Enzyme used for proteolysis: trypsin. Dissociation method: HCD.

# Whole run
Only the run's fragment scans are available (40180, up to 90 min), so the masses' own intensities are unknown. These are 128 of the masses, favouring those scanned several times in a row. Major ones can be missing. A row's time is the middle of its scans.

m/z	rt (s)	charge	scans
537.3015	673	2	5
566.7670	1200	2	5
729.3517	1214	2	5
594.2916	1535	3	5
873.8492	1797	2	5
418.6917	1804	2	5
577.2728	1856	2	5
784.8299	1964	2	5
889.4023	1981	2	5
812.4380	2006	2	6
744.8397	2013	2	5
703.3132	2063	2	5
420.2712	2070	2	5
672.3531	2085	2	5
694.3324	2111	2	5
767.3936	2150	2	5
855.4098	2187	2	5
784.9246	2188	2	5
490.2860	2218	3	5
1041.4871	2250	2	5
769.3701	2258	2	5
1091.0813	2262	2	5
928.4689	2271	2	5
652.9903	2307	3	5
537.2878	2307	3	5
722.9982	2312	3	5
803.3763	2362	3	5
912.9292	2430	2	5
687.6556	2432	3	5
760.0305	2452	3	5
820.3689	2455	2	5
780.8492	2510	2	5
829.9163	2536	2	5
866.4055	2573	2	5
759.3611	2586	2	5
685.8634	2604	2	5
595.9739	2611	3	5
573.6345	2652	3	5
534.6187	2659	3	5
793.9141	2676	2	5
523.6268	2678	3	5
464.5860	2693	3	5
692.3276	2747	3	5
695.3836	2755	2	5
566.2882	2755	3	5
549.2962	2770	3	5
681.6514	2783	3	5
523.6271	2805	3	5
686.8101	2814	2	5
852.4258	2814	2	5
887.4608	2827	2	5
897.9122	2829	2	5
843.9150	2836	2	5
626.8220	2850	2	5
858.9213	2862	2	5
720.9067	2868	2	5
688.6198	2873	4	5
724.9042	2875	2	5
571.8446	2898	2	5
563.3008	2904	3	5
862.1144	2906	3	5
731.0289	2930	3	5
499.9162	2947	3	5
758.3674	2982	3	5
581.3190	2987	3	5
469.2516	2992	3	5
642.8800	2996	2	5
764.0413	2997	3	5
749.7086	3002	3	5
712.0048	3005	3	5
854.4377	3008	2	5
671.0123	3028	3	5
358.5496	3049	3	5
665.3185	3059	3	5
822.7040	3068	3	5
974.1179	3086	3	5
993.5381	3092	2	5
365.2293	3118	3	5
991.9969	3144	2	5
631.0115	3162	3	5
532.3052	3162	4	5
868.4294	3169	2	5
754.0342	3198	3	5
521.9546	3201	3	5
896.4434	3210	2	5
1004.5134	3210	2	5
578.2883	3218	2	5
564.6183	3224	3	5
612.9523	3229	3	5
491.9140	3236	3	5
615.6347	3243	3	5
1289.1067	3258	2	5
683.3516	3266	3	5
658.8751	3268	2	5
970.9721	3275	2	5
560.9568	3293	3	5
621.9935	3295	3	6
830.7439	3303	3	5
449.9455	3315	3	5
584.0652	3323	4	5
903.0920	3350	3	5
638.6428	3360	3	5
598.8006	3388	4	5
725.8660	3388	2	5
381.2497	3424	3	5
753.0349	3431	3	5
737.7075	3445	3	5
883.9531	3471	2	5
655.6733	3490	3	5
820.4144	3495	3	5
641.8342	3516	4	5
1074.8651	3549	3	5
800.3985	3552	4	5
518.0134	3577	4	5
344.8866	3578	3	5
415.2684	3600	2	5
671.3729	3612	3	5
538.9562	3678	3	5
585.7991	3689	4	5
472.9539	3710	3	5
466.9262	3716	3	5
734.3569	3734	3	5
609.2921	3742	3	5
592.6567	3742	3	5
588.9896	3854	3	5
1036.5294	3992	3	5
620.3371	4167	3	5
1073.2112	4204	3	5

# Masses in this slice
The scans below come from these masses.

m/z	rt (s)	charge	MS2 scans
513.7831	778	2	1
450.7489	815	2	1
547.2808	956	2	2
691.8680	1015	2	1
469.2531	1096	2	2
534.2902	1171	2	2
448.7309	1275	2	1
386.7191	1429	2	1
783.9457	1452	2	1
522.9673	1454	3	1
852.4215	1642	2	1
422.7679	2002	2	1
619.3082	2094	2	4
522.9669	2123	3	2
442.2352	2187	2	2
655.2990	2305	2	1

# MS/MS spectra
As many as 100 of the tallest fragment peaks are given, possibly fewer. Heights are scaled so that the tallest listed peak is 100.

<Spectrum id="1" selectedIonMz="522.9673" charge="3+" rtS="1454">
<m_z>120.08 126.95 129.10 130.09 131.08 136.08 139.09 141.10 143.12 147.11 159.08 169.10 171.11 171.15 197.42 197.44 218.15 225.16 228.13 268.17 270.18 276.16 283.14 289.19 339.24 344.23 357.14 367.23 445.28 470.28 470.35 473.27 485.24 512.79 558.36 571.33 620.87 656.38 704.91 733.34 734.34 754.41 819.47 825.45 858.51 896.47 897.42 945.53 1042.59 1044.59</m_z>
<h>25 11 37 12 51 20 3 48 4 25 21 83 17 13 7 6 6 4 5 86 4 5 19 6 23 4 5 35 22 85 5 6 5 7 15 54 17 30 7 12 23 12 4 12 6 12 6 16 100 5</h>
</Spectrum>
Peak identities: y1 = 147.11, y2 = 218.15, y3 = 289.19, y5 = 445.28, y6 = 558.36, y9 = 858.51, y10 = 945.53, y10++ = 473.27, y11 = 1042.59, y12++ = 571.33, y13++ = 620.87, y14++ = 656.38, y15++ = 704.91, y15+++ = 470.28, b2 = 159.08, y1-H2O = 129.10, y1-NH3 = 130.09, y11-H2O++ = 512.79, a2 = 131.08, a3 = 228.13, int PAV = 268.17, int AVV = 270.18, int PSGD = 357.14, int PAVV = 367.23, int PSGDK = 485.24
Likeliest peptide: SAPAVVPSGDKIGVAAK (high, 99%)

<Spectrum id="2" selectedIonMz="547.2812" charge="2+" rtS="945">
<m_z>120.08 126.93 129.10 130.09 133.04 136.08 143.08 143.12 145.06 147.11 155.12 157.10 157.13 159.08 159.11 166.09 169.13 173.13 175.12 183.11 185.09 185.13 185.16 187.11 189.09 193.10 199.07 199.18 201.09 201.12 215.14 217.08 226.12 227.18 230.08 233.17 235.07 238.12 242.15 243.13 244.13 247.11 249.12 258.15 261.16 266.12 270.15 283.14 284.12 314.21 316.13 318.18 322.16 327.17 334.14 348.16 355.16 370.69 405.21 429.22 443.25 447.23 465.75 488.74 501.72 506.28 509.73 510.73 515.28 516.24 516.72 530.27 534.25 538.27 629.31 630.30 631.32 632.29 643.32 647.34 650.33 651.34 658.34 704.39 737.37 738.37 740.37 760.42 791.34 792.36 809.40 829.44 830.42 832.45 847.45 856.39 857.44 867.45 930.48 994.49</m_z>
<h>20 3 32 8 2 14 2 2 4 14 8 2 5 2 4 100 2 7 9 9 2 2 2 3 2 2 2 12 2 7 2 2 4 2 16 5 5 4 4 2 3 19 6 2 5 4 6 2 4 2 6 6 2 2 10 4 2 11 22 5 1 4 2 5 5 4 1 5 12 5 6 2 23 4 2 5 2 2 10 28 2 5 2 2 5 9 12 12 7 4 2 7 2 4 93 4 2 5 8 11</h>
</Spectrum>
Peak identities: y1 = 147.11, y2 = 261.16, y3 = 318.18, y4 = 405.21, y5 = 534.25, y6 = 647.34, y7 = 760.42, y8 = 847.45, y9 = 994.49, b2 = 247.11, b3 = 334.14, b4 = 447.23, y1-H2O = 129.10, y1-NH3 = 130.09, y2-NH3 = 244.13, y5-H2O = 516.24, y6-NH3 = 630.30, y8-H2O = 829.44, y8-NH3 = 830.42, y9-CH4SO = 930.48, y9-H2O++ = 488.74, b2-CH4SO = 183.11, b3-CH4SO = 270.15, b3-H2O = 316.13, b4-H2O = 429.22, precursor-CH4SO++ = 515.28, precursor-H2O++ = 538.27, int SLI = 314.21, int M[+15.9949]SL = 348.16
Likeliest peptide: VM[+15.9949]SLIESGNK (high, 99%)

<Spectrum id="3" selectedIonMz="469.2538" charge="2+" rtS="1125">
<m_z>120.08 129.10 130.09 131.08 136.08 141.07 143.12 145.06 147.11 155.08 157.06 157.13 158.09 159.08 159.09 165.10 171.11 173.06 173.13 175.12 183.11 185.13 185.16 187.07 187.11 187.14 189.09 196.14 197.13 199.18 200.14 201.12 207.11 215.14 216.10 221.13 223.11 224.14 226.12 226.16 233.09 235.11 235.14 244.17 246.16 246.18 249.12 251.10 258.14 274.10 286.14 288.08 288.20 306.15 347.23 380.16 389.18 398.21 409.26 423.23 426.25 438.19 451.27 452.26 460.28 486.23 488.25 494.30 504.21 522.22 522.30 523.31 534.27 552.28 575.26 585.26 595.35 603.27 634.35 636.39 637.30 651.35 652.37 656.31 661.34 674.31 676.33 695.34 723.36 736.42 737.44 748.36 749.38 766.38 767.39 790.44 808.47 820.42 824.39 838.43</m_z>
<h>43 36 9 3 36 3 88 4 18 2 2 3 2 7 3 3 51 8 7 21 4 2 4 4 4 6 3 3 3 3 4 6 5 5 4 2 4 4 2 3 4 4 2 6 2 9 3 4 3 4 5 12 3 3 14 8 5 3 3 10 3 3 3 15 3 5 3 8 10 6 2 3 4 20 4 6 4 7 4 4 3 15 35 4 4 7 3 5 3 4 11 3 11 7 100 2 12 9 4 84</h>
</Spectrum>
Peak identities: y1 = 147.11, y2 = 246.18, y3 = 347.23, y4 = 494.30, y5 = 595.35, y6 = 652.37, y7 = 767.39, y8 = 838.43, b2 = 171.11, b3 = 286.14, y1-H2O = 129.10, y1-NH3 = 130.09, y6-H2O = 634.35, y7-H2O = 749.38, y8-H2O = 820.42, b7-H2O = 674.31, a2 = 143.12, a3 = 258.14, int GT-CO = 131.08, int GT-H2O = 141.07, int GT = 159.08, int TV-CO = 173.13, int TV-H2O = 183.11, int AD = 187.07, int TV = 201.12, int TF-CO = 221.13, int TF = 249.12, int DGT = 274.10, int GTF = 306.15, immonium F = 120.08
Likeliest peptide: VADGTFTVK (high, 99%)
Likely interfering peptide: DGDVETFR, 2+, precursor 469.71. Ions: b2 = 173.06, y1 = 175.12, b3 = 288.08, y3 = 423.23, y4 = 552.28, y5 = 651.35, y6 = 766.38

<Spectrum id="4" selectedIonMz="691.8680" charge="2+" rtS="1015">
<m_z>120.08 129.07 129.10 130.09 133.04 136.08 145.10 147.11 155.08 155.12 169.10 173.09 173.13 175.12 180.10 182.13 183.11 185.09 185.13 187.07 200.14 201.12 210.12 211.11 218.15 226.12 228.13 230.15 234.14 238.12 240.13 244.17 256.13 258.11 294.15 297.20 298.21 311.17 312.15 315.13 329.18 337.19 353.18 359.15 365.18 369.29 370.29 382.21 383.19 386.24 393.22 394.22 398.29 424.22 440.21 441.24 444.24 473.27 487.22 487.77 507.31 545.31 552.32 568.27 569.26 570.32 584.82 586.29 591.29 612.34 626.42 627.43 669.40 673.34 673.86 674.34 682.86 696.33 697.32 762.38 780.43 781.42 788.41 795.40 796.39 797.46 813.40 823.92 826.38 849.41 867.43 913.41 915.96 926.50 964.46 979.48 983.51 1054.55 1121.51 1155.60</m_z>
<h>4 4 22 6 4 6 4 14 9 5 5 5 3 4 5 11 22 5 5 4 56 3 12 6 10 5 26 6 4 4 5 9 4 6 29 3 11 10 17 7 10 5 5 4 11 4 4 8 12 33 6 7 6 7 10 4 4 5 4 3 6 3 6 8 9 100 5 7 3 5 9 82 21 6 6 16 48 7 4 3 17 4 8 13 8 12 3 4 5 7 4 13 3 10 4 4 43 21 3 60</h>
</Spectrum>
Peak identities: y1 = 147.11, y2 = 218.15, y4 = 386.24, y5 = 473.27, y6 = 570.32, y7 = 669.40, y8 = 797.46, y9 = 926.50, y10 = 983.51, y11 = 1054.55, y12 = 1155.60, b2 = 228.13, b3 = 329.18, b6 = 586.29, b8 = 813.40, y1-H2O = 129.10, y1-NH3 = 130.09, y2-NH3 = 201.12, y6-H2O = 552.32, y8-NH3 = 780.43, b2-H2O = 210.12, b2-NH3 = 211.11, b3-H2O = 311.17, b3-NH3 = 312.15, b4-H2O = 382.21, b4-NH3 = 383.19, b5-NH3 = 440.21, b6-H2O = 568.27, b6-NH3 = 569.26, b7-H2O = 696.33, b7-NH3 = 697.32, b8-H2O = 795.40, b8-NH3 = 796.39, b10-H2O = 979.48, a2 = 200.14, precursor-H2O++ = 682.86, int AG = 129.07, int TA-CO = 145.10, int TA-H2O = 155.08, int PA = 169.10, int TA = 173.09, int PS = 185.09, int GE = 187.07, int SPA-H2O = 238.12, int PAA = 240.13, int SPA = 256.13, int EQ = 258.11, int GEQ = 315.13, int PSPA = 353.18, int TAGE = 359.15, int PSPAA = 424.22
Likeliest peptide: QVTAGEQVPSPAAK (high, 99%)

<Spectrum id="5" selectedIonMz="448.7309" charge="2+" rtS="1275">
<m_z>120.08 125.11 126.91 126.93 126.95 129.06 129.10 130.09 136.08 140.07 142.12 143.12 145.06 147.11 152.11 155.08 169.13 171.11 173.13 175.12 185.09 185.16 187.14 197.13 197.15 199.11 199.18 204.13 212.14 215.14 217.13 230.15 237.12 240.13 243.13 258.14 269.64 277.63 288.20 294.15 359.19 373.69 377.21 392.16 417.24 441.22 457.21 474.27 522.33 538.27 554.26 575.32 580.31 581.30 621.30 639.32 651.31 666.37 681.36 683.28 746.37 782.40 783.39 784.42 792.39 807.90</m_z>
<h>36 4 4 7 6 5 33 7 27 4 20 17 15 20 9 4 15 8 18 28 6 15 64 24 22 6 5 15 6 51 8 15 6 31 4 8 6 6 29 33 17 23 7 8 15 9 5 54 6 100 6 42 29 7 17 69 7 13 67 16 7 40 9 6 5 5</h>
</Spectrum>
Peak identities: y1 = 147.11, y2 = 294.15, y3 = 441.22, y4 = 538.27, y4++ = 269.64, y5 = 639.32, b2 = 145.06, b3 = 258.14, b4 = 359.19, y1-H2O = 129.10, y1-NH3 = 130.09, y4-CH4SO = 474.27, y5-CH4SO = 575.32, y5-H2O = 621.30, b3-H2O = 240.13, a3 = 230.15, int PFM[+15.9949] = 392.16, immonium F = 120.08
Likeliest peptide: GSITPFM[+15.9949]K (high, 99%)

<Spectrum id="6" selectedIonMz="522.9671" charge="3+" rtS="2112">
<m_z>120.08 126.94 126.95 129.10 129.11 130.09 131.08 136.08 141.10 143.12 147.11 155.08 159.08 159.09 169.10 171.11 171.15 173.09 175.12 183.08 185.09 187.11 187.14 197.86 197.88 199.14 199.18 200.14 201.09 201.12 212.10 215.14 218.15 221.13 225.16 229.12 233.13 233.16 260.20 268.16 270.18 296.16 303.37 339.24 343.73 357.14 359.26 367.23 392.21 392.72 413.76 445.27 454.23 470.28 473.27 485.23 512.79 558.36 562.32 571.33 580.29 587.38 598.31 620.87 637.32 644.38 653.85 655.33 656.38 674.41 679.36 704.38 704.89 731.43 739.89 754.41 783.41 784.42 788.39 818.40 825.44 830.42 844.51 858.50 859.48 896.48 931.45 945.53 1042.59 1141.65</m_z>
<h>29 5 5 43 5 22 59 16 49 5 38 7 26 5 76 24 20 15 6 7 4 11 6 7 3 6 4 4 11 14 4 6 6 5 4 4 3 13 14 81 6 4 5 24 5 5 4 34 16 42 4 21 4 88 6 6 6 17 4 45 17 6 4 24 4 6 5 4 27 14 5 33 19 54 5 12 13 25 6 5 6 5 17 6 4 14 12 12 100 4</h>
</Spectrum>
The same precursor as scan 1, but 11 min later. The peaks in common include that scan's y9, y10, y10++, y11, y12++, y13++, y14++ and y15+++.
Peak identities: y1 = 147.11, y2 = 218.15, y5 = 445.27, y6 = 558.36, y7++ = 343.73, y9 = 858.50, y10 = 945.53, y10++ = 473.27, y11 = 1042.59, y12 = 1141.65, y12++ = 571.33, y13++ = 620.87, y14++ = 656.38, y15+++ = 470.28, b2 = 159.08, y1-H2O = 129.10, y1-NH3 = 130.09, y2-H2O = 200.14, y2-NH3 = 201.12, y11-H2O++ = 512.79, y12-H2O++ = 562.32, y16-H2O++ = 731.43, a2 = 131.08, int PAV = 268.16, int AVV = 270.18, int PSGD = 357.14, int PAVV = 367.23, int PSGDK = 485.23, int PSGDKI = 598.31
Likeliest peptide: SAPAVVPSGDKIGVAAK (high, 99%)

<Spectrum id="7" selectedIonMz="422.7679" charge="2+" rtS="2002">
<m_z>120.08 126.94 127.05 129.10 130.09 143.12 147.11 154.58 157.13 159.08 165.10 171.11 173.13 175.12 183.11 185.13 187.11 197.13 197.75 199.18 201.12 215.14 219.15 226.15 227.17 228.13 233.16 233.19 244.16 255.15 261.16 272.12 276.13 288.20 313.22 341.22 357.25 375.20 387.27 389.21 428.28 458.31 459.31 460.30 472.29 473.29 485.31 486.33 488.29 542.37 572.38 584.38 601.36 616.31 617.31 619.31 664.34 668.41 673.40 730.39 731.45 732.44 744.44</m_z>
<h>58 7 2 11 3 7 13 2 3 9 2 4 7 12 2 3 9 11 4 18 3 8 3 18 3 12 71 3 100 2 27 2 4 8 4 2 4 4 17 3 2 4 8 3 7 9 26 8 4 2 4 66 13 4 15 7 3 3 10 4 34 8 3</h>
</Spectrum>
Peak identities: y1 = 147.11, y2 = 244.16, y3 = 357.25, y4 = 428.28, y5 = 485.31, y6 = 584.38, y7 = 731.45, b2 = 261.16, b5 = 488.29, b6 = 601.36, y1-H2O = 129.10, y1-NH3 = 130.09, y2-H2O = 226.15, a2 = 233.16, int AL-CO = 157.13, int AL = 185.13, int VGA = 228.13, int VGAL = 341.22, int FVGA = 375.20, immonium F = 120.08
Likeliest peptide: IFVGALPK (high, 99%)

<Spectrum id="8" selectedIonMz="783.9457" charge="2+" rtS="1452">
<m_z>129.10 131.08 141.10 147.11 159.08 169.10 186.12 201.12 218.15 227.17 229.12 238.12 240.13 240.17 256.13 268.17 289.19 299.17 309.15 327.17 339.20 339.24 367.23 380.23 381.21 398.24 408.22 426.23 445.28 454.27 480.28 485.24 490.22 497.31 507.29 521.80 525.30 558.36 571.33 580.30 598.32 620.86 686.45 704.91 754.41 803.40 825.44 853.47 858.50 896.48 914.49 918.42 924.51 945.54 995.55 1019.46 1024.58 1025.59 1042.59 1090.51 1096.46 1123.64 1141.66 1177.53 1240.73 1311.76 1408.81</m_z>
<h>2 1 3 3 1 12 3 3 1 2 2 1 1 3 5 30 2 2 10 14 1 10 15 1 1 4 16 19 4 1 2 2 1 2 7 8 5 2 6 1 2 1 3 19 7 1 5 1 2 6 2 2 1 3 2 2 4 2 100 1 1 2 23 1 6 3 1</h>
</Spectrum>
Same neutral mass as scan 6, at another charge, but 11 min earlier. The peaks in common include scan 6's y5, y6, y9, y10, y11, y12, y12++ and y13++.
Peak identities: y1 = 147.11, y2 = 218.15, y3 = 289.19, y5 = 445.28, y6 = 558.36, y7 = 686.45, y9 = 858.50, y10 = 945.54, y11 = 1042.59, y11++ = 521.80, y12 = 1141.66, y12++ = 571.33, y13 = 1240.73, y13++ = 620.86, y14 = 1311.76, y15 = 1408.81, y15++ = 704.91, b2 = 159.08, b3 = 256.13, b4 = 327.17, b5 = 426.23, b6 = 525.30, y1-H2O = 129.10, y2-NH3 = 201.12, y11-H2O = 1024.58, y12-H2O = 1123.64, b3-H2O = 238.12, b4-H2O = 309.15, b5-H2O = 408.22, b6-H2O = 507.29, a2 = 131.08, a4 = 299.17, a5 = 398.24, a6 = 497.31, int AP-CO = 141.10, int AP = 169.10, int APA = 240.13, int PAV = 268.17, int APAV = 339.20, int PAVV = 367.23, int PSGDK = 485.24, int PSGDKI = 598.32
Likeliest peptide: SAPAVVPSGDKIGVAAK (high, 99%)

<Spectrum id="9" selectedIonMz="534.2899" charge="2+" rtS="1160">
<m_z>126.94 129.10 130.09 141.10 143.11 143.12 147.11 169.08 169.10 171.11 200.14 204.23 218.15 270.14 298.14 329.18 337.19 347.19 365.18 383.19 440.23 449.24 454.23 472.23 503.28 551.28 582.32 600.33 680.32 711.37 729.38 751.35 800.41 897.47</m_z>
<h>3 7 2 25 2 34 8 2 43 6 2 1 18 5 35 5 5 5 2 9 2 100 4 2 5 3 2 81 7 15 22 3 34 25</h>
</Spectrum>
Peak identities: y1 = 147.11, y2 = 218.15, y3 = 347.19, y5 = 503.28, y6 = 600.33, y7 = 729.38, y8 = 800.41, y9 = 897.47, y9++ = 449.24, b2 = 171.11, y1-H2O = 129.10, y1-NH3 = 130.09, y2-H2O = 200.14, y3-H2O = 329.18, y6-H2O = 582.32, y7-H2O = 711.37, y9-H2O++ = 440.23, a2 = 143.12, int PA-CO = 141.10, int PA = 169.10, int PAE = 298.14, int EPGV = 383.19, int PGVEA = 454.23, int PAEPGV = 551.28
Likeliest peptide: GIPAEPGVEAK (high, 99%)

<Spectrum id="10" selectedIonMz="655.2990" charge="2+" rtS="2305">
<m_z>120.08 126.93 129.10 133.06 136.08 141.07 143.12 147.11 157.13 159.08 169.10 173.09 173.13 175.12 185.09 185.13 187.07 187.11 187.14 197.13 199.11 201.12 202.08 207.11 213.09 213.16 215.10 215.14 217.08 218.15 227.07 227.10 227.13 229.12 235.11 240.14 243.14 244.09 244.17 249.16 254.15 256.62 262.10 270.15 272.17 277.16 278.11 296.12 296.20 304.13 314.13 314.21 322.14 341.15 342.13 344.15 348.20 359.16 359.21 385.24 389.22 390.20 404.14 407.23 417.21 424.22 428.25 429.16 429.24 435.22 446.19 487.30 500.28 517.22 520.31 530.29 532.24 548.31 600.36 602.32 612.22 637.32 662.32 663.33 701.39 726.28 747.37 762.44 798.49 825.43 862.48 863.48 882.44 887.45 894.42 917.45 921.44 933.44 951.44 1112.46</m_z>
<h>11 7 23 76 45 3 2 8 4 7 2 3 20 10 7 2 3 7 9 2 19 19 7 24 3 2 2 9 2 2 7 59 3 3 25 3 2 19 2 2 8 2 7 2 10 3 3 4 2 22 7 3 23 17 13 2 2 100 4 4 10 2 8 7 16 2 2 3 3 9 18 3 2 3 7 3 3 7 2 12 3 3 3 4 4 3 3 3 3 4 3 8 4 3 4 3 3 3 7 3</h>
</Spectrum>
Peak identities: y1 = 133.06, y2 = 262.10, y3 = 359.16, y4 = 446.19, b2 = 235.11, b3 = 322.14, b4 = 435.22, b5 = 548.31, b6 = 663.33, b9 = 951.44, y2-H2O = 244.09, y3-H2O = 341.15, y3-NH3 = 342.13, y4-NH3 = 429.16, b3-H2O = 304.13, b4-H2O = 417.21, b5-H2O = 530.29, b9-H2O = 933.44, a2 = 207.11, a4 = 407.23, a5 = 520.31, int AS-H2O = 141.07, int AS = 159.08, int SL-CO = 173.13, int SP = 185.09, int PE-CO = 199.11, int SL = 201.12, int SN = 202.08, int PE = 227.10, int LD = 229.12, int SPE-H2O = 296.12, int SLL-H2O = 296.20, int SPE = 314.13, int SLL = 314.21, int ASLL = 385.24, int DSNS = 404.14, int SLLD = 429.24, immonium Y = 136.08
Likeliest peptide: YASLLDSNSPEN (high, 99%)

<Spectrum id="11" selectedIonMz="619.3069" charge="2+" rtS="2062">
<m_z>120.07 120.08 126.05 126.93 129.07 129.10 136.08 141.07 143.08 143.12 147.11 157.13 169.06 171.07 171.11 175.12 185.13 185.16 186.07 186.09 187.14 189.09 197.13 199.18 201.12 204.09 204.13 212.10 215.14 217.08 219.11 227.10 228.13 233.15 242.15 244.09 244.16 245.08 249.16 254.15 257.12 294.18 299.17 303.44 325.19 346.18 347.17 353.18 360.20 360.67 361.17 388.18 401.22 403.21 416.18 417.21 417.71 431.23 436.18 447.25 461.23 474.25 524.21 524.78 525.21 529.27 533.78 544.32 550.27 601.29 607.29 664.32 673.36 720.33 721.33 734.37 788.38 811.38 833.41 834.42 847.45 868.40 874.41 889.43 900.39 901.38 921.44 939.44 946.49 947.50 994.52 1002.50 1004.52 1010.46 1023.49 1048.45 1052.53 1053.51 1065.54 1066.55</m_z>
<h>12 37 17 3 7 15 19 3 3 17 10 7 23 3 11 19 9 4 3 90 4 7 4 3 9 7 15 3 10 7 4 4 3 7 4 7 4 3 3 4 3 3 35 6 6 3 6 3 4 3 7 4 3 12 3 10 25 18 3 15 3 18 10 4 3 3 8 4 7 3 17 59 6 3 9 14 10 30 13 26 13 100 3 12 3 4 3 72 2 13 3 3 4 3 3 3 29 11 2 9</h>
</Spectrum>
Peak identities: y1 = 175.12, y4 = 346.18, y5 = 403.21, y6 = 550.27, y7 = 607.29, y8 = 664.32, y9 = 811.38, y10 = 868.40, y11 = 939.44, y12 = 1052.53, b2 = 186.09, b3 = 299.17, b2-NH3 = 169.06, b4-NH3 = 353.18, int AG = 129.07, int LA-CO = 157.13, int LA = 185.13, int QL = 242.15, immonium F = 120.08
Likeliest peptide: GQLAGFGGFGGGGR (high, 99%)

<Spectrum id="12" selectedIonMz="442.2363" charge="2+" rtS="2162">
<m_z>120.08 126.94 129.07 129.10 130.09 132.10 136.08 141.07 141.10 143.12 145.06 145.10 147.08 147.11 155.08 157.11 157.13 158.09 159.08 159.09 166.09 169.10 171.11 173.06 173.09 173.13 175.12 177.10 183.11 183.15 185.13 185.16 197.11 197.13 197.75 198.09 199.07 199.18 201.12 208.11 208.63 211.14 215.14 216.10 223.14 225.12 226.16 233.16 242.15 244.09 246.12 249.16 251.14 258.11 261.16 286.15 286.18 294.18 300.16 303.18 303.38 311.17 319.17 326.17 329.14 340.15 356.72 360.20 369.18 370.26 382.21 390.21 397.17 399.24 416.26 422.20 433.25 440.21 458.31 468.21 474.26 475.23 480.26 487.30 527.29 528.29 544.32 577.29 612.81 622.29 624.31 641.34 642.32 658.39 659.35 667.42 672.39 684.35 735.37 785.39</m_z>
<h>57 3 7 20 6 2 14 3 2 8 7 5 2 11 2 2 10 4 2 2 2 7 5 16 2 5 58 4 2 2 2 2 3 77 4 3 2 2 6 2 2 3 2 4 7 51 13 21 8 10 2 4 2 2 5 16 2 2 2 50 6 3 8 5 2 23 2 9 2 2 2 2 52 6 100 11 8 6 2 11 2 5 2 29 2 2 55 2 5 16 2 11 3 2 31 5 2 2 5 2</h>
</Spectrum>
Peak identities: y1 = 175.12, y2 = 303.18, y3 = 416.26, y4 = 487.30, y5 = 544.32, y6 = 659.35, b2 = 225.12, b3 = 340.15, b4 = 397.17, b5 = 468.21, y1-H2O = 157.11, y1-NH3 = 158.09, y2-NH3 = 286.15, y3-NH3 = 399.24, y5-NH3 = 527.29, y6-H2O = 641.34, y6-NH3 = 642.32, a2 = 197.13, a4 = 369.18, int GA = 129.07, int DG-CO = 145.06, int AL-CO = 157.13, int DG = 173.06, int AL = 185.13, int LQ = 242.15, int DGA = 244.09
Likeliest peptide: [-17.0265]-QLDGALQR (high, 99%)

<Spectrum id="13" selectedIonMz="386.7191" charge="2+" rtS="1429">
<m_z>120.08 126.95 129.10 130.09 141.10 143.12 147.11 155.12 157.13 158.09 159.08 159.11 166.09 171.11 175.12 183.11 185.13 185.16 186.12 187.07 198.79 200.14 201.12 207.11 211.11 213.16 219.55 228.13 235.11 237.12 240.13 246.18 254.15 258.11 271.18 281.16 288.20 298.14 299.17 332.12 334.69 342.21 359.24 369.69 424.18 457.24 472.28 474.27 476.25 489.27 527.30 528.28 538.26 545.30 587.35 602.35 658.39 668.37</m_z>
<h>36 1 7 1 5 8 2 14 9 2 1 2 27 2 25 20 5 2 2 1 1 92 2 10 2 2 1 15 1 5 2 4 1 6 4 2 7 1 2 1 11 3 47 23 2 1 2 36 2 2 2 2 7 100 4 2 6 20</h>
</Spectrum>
Peak identities: y1 = 175.12, y2 = 288.20, y3 = 359.24, y4 = 474.27, y5 = 545.30, y6 = 658.39, b2 = 228.13, b3 = 299.17, y1-NH3 = 158.09, y3-NH3 = 342.21, y4-NH3 = 457.24, y5-H2O = 527.30, y5-NH3 = 528.28, b2-NH3 = 211.11, b3-H2O = 281.16, a2 = 200.14, a3 = 271.18, int LA-CO = 157.13, int AD-CO = 159.08, int LA = 185.13, int AD = 187.07, int ADA = 258.11
Likeliest peptide: NLADALR (low, 50%) or NIADALR (low, 50%)
The I/L forms fit the peaks equally well.

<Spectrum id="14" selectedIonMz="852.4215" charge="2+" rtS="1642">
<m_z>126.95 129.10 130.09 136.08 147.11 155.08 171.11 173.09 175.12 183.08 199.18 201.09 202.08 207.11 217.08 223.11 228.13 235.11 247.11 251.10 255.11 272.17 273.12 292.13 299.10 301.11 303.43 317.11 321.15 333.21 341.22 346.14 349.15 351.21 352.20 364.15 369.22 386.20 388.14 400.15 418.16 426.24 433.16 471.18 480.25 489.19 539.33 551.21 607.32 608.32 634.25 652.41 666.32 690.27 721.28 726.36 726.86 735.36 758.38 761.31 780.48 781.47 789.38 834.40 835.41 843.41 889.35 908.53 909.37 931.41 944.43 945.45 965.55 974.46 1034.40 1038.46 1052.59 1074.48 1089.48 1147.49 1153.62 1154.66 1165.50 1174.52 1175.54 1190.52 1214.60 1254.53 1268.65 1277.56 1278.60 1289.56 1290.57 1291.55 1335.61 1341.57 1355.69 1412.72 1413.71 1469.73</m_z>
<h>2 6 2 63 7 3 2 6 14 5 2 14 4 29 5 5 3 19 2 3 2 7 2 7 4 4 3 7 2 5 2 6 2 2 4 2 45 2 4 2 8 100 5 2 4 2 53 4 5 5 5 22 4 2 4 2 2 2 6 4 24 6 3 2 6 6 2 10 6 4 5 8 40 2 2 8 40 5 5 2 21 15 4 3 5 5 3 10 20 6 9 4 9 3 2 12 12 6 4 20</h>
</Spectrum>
Peak identities: y1 = 175.12, y2 = 272.17, y3 = 369.22, y4 = 426.24, y5 = 539.33, y6 = 652.41, y7 = 780.48, y8 = 908.53, y9 = 965.55, y10 = 1052.59, y11 = 1153.62, y12 = 1268.65, y13 = 1355.69, y14 = 1412.72, y15 = 1469.73, y15++ = 735.36, b2 = 235.11, b3 = 292.13, b4 = 349.15, b6 = 551.21, b12 = 1165.50, b13 = 1278.60, b14 = 1335.61, y3-H2O = 351.21, y3-NH3 = 352.20, y15-H2O++ = 726.36, y15-NH3++ = 726.86, b7-H2O = 634.25, b8-H2O = 721.28, b11-H2O = 1034.40, b12-H2O = 1147.49, a2 = 207.11, a4 = 321.15, precursor-H2O++ = 843.41, int GP = 155.08, int LG = 171.11, int GGS = 202.08, int DT = 217.08, int SGQ-H2O = 255.11, int SGQ = 273.12, int GGSD = 317.11, immonium Y = 136.08
Likeliest peptide: YAGGSDTSGQQILGPPR (high, 99%)

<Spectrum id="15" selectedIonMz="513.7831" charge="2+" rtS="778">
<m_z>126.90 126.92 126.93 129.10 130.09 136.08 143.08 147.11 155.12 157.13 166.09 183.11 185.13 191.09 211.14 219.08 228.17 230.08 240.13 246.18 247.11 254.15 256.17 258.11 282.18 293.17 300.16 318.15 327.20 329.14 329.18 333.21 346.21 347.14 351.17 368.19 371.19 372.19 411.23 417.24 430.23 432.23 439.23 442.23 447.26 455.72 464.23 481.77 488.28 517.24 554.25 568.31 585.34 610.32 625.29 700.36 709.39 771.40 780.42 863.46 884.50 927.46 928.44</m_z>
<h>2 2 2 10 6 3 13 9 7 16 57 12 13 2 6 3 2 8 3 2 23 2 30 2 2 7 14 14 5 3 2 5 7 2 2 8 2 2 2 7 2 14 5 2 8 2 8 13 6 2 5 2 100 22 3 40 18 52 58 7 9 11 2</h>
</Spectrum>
Peak identities: y1 = 147.11, y3 = 346.21, y4 = 417.24, y5 = 488.28, y6 = 585.34, y6++ = 293.17, y7 = 700.36, y8 = 771.40, b2 = 143.08, b3 = 256.17, b4 = 327.20, b5 = 442.23, b7 = 610.32, y1-H2O = 129.10, y1-NH3 = 130.09, y3-NH3 = 329.18, y6-NH3 = 568.31, a3 = 228.17, int AI-CO = 157.13, int AI = 185.13, int PAA = 240.13, int IAD = 300.16, int PAAQ = 368.19, int AIAD = 371.19, int PAAQA = 439.23
Likeliest peptide: AAIADPAAQAK (high, 99%)
Likely interfering peptide: VM[+15.9949]AVYNSVK, 2+, precursor 513.76. Ions: y2 = 246.18, b2 = 247.11, b3 = 318.15, y3 = 333.21, y4 = 447.26, y7 = 780.42, y8 = 927.46

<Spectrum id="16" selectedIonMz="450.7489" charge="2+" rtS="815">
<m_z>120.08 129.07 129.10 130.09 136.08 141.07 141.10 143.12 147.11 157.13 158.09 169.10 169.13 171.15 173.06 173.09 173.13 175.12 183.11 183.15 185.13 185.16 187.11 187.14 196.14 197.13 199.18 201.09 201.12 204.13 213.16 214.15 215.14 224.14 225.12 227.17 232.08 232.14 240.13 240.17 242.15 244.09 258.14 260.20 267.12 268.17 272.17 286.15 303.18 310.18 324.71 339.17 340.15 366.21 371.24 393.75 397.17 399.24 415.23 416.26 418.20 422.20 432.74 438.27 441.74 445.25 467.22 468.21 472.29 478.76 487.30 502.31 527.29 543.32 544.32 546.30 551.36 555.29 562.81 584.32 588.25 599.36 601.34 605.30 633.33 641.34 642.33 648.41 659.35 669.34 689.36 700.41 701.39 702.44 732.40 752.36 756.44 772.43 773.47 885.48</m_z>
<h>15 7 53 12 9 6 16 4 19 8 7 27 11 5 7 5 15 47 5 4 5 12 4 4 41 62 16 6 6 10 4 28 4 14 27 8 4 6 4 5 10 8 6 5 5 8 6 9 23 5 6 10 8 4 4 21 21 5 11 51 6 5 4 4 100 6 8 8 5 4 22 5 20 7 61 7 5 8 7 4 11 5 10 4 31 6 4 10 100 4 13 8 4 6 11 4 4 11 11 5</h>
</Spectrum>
Against scan 12, this peptide measures about 17.03 Da heavier. Recurring here: that scan's y1, y2, y3, y4, y5 and y6. Moved by the same mass: that scan's b2 to 242.15.
Peak identities: y1 = 175.12, y2 = 303.18, y3 = 416.26, y4 = 487.30, y5 = 544.32, y6 = 659.35, y7 = 772.43, b2 = 242.15, y1-NH3 = 158.09, y2-NH3 = 286.15, y3-NH3 = 399.24, y5-NH3 = 527.29, y6-H2O = 641.34, b2-H2O = 224.14, b2-NH3 = 225.12, b3-H2O = 339.17, b3-NH3 = 340.15, b4-NH3 = 397.17, b5-H2O = 467.22, b5-NH3 = 468.21, a2 = 214.15, precursor-H2O++ = 441.74, int GA = 129.07, int AL-CO = 157.13, int DG = 173.06, int AL = 185.13, int DGA = 244.09
Likeliest peptide: QLDGALQR (high, 99%)

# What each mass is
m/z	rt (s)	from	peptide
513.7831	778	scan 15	AAIADPAAQAK
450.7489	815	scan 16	QLDGALQR
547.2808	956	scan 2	VM[+15.9949]SLIESGNK
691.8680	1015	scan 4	QVTAGEQVPSPAAK
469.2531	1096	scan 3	VADGTFTVK
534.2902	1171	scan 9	GIPAEPGVEAK
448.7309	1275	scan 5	GSITPFM[+15.9949]K
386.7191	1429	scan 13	NLADALR (I or L uncertain)
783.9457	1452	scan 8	SAPAVVPSGDKIGVAAK
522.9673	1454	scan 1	SAPAVVPSGDKIGVAAK
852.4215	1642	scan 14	YAGGSDTSGQQILGPPR
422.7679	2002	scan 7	IFVGALPK
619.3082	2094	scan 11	GQLAGFGGFGGGGR
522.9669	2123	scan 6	SAPAVVPSGDKIGVAAK
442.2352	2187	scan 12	[-17.0265]-QLDGALQR
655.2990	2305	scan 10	YASLLDSNSPEN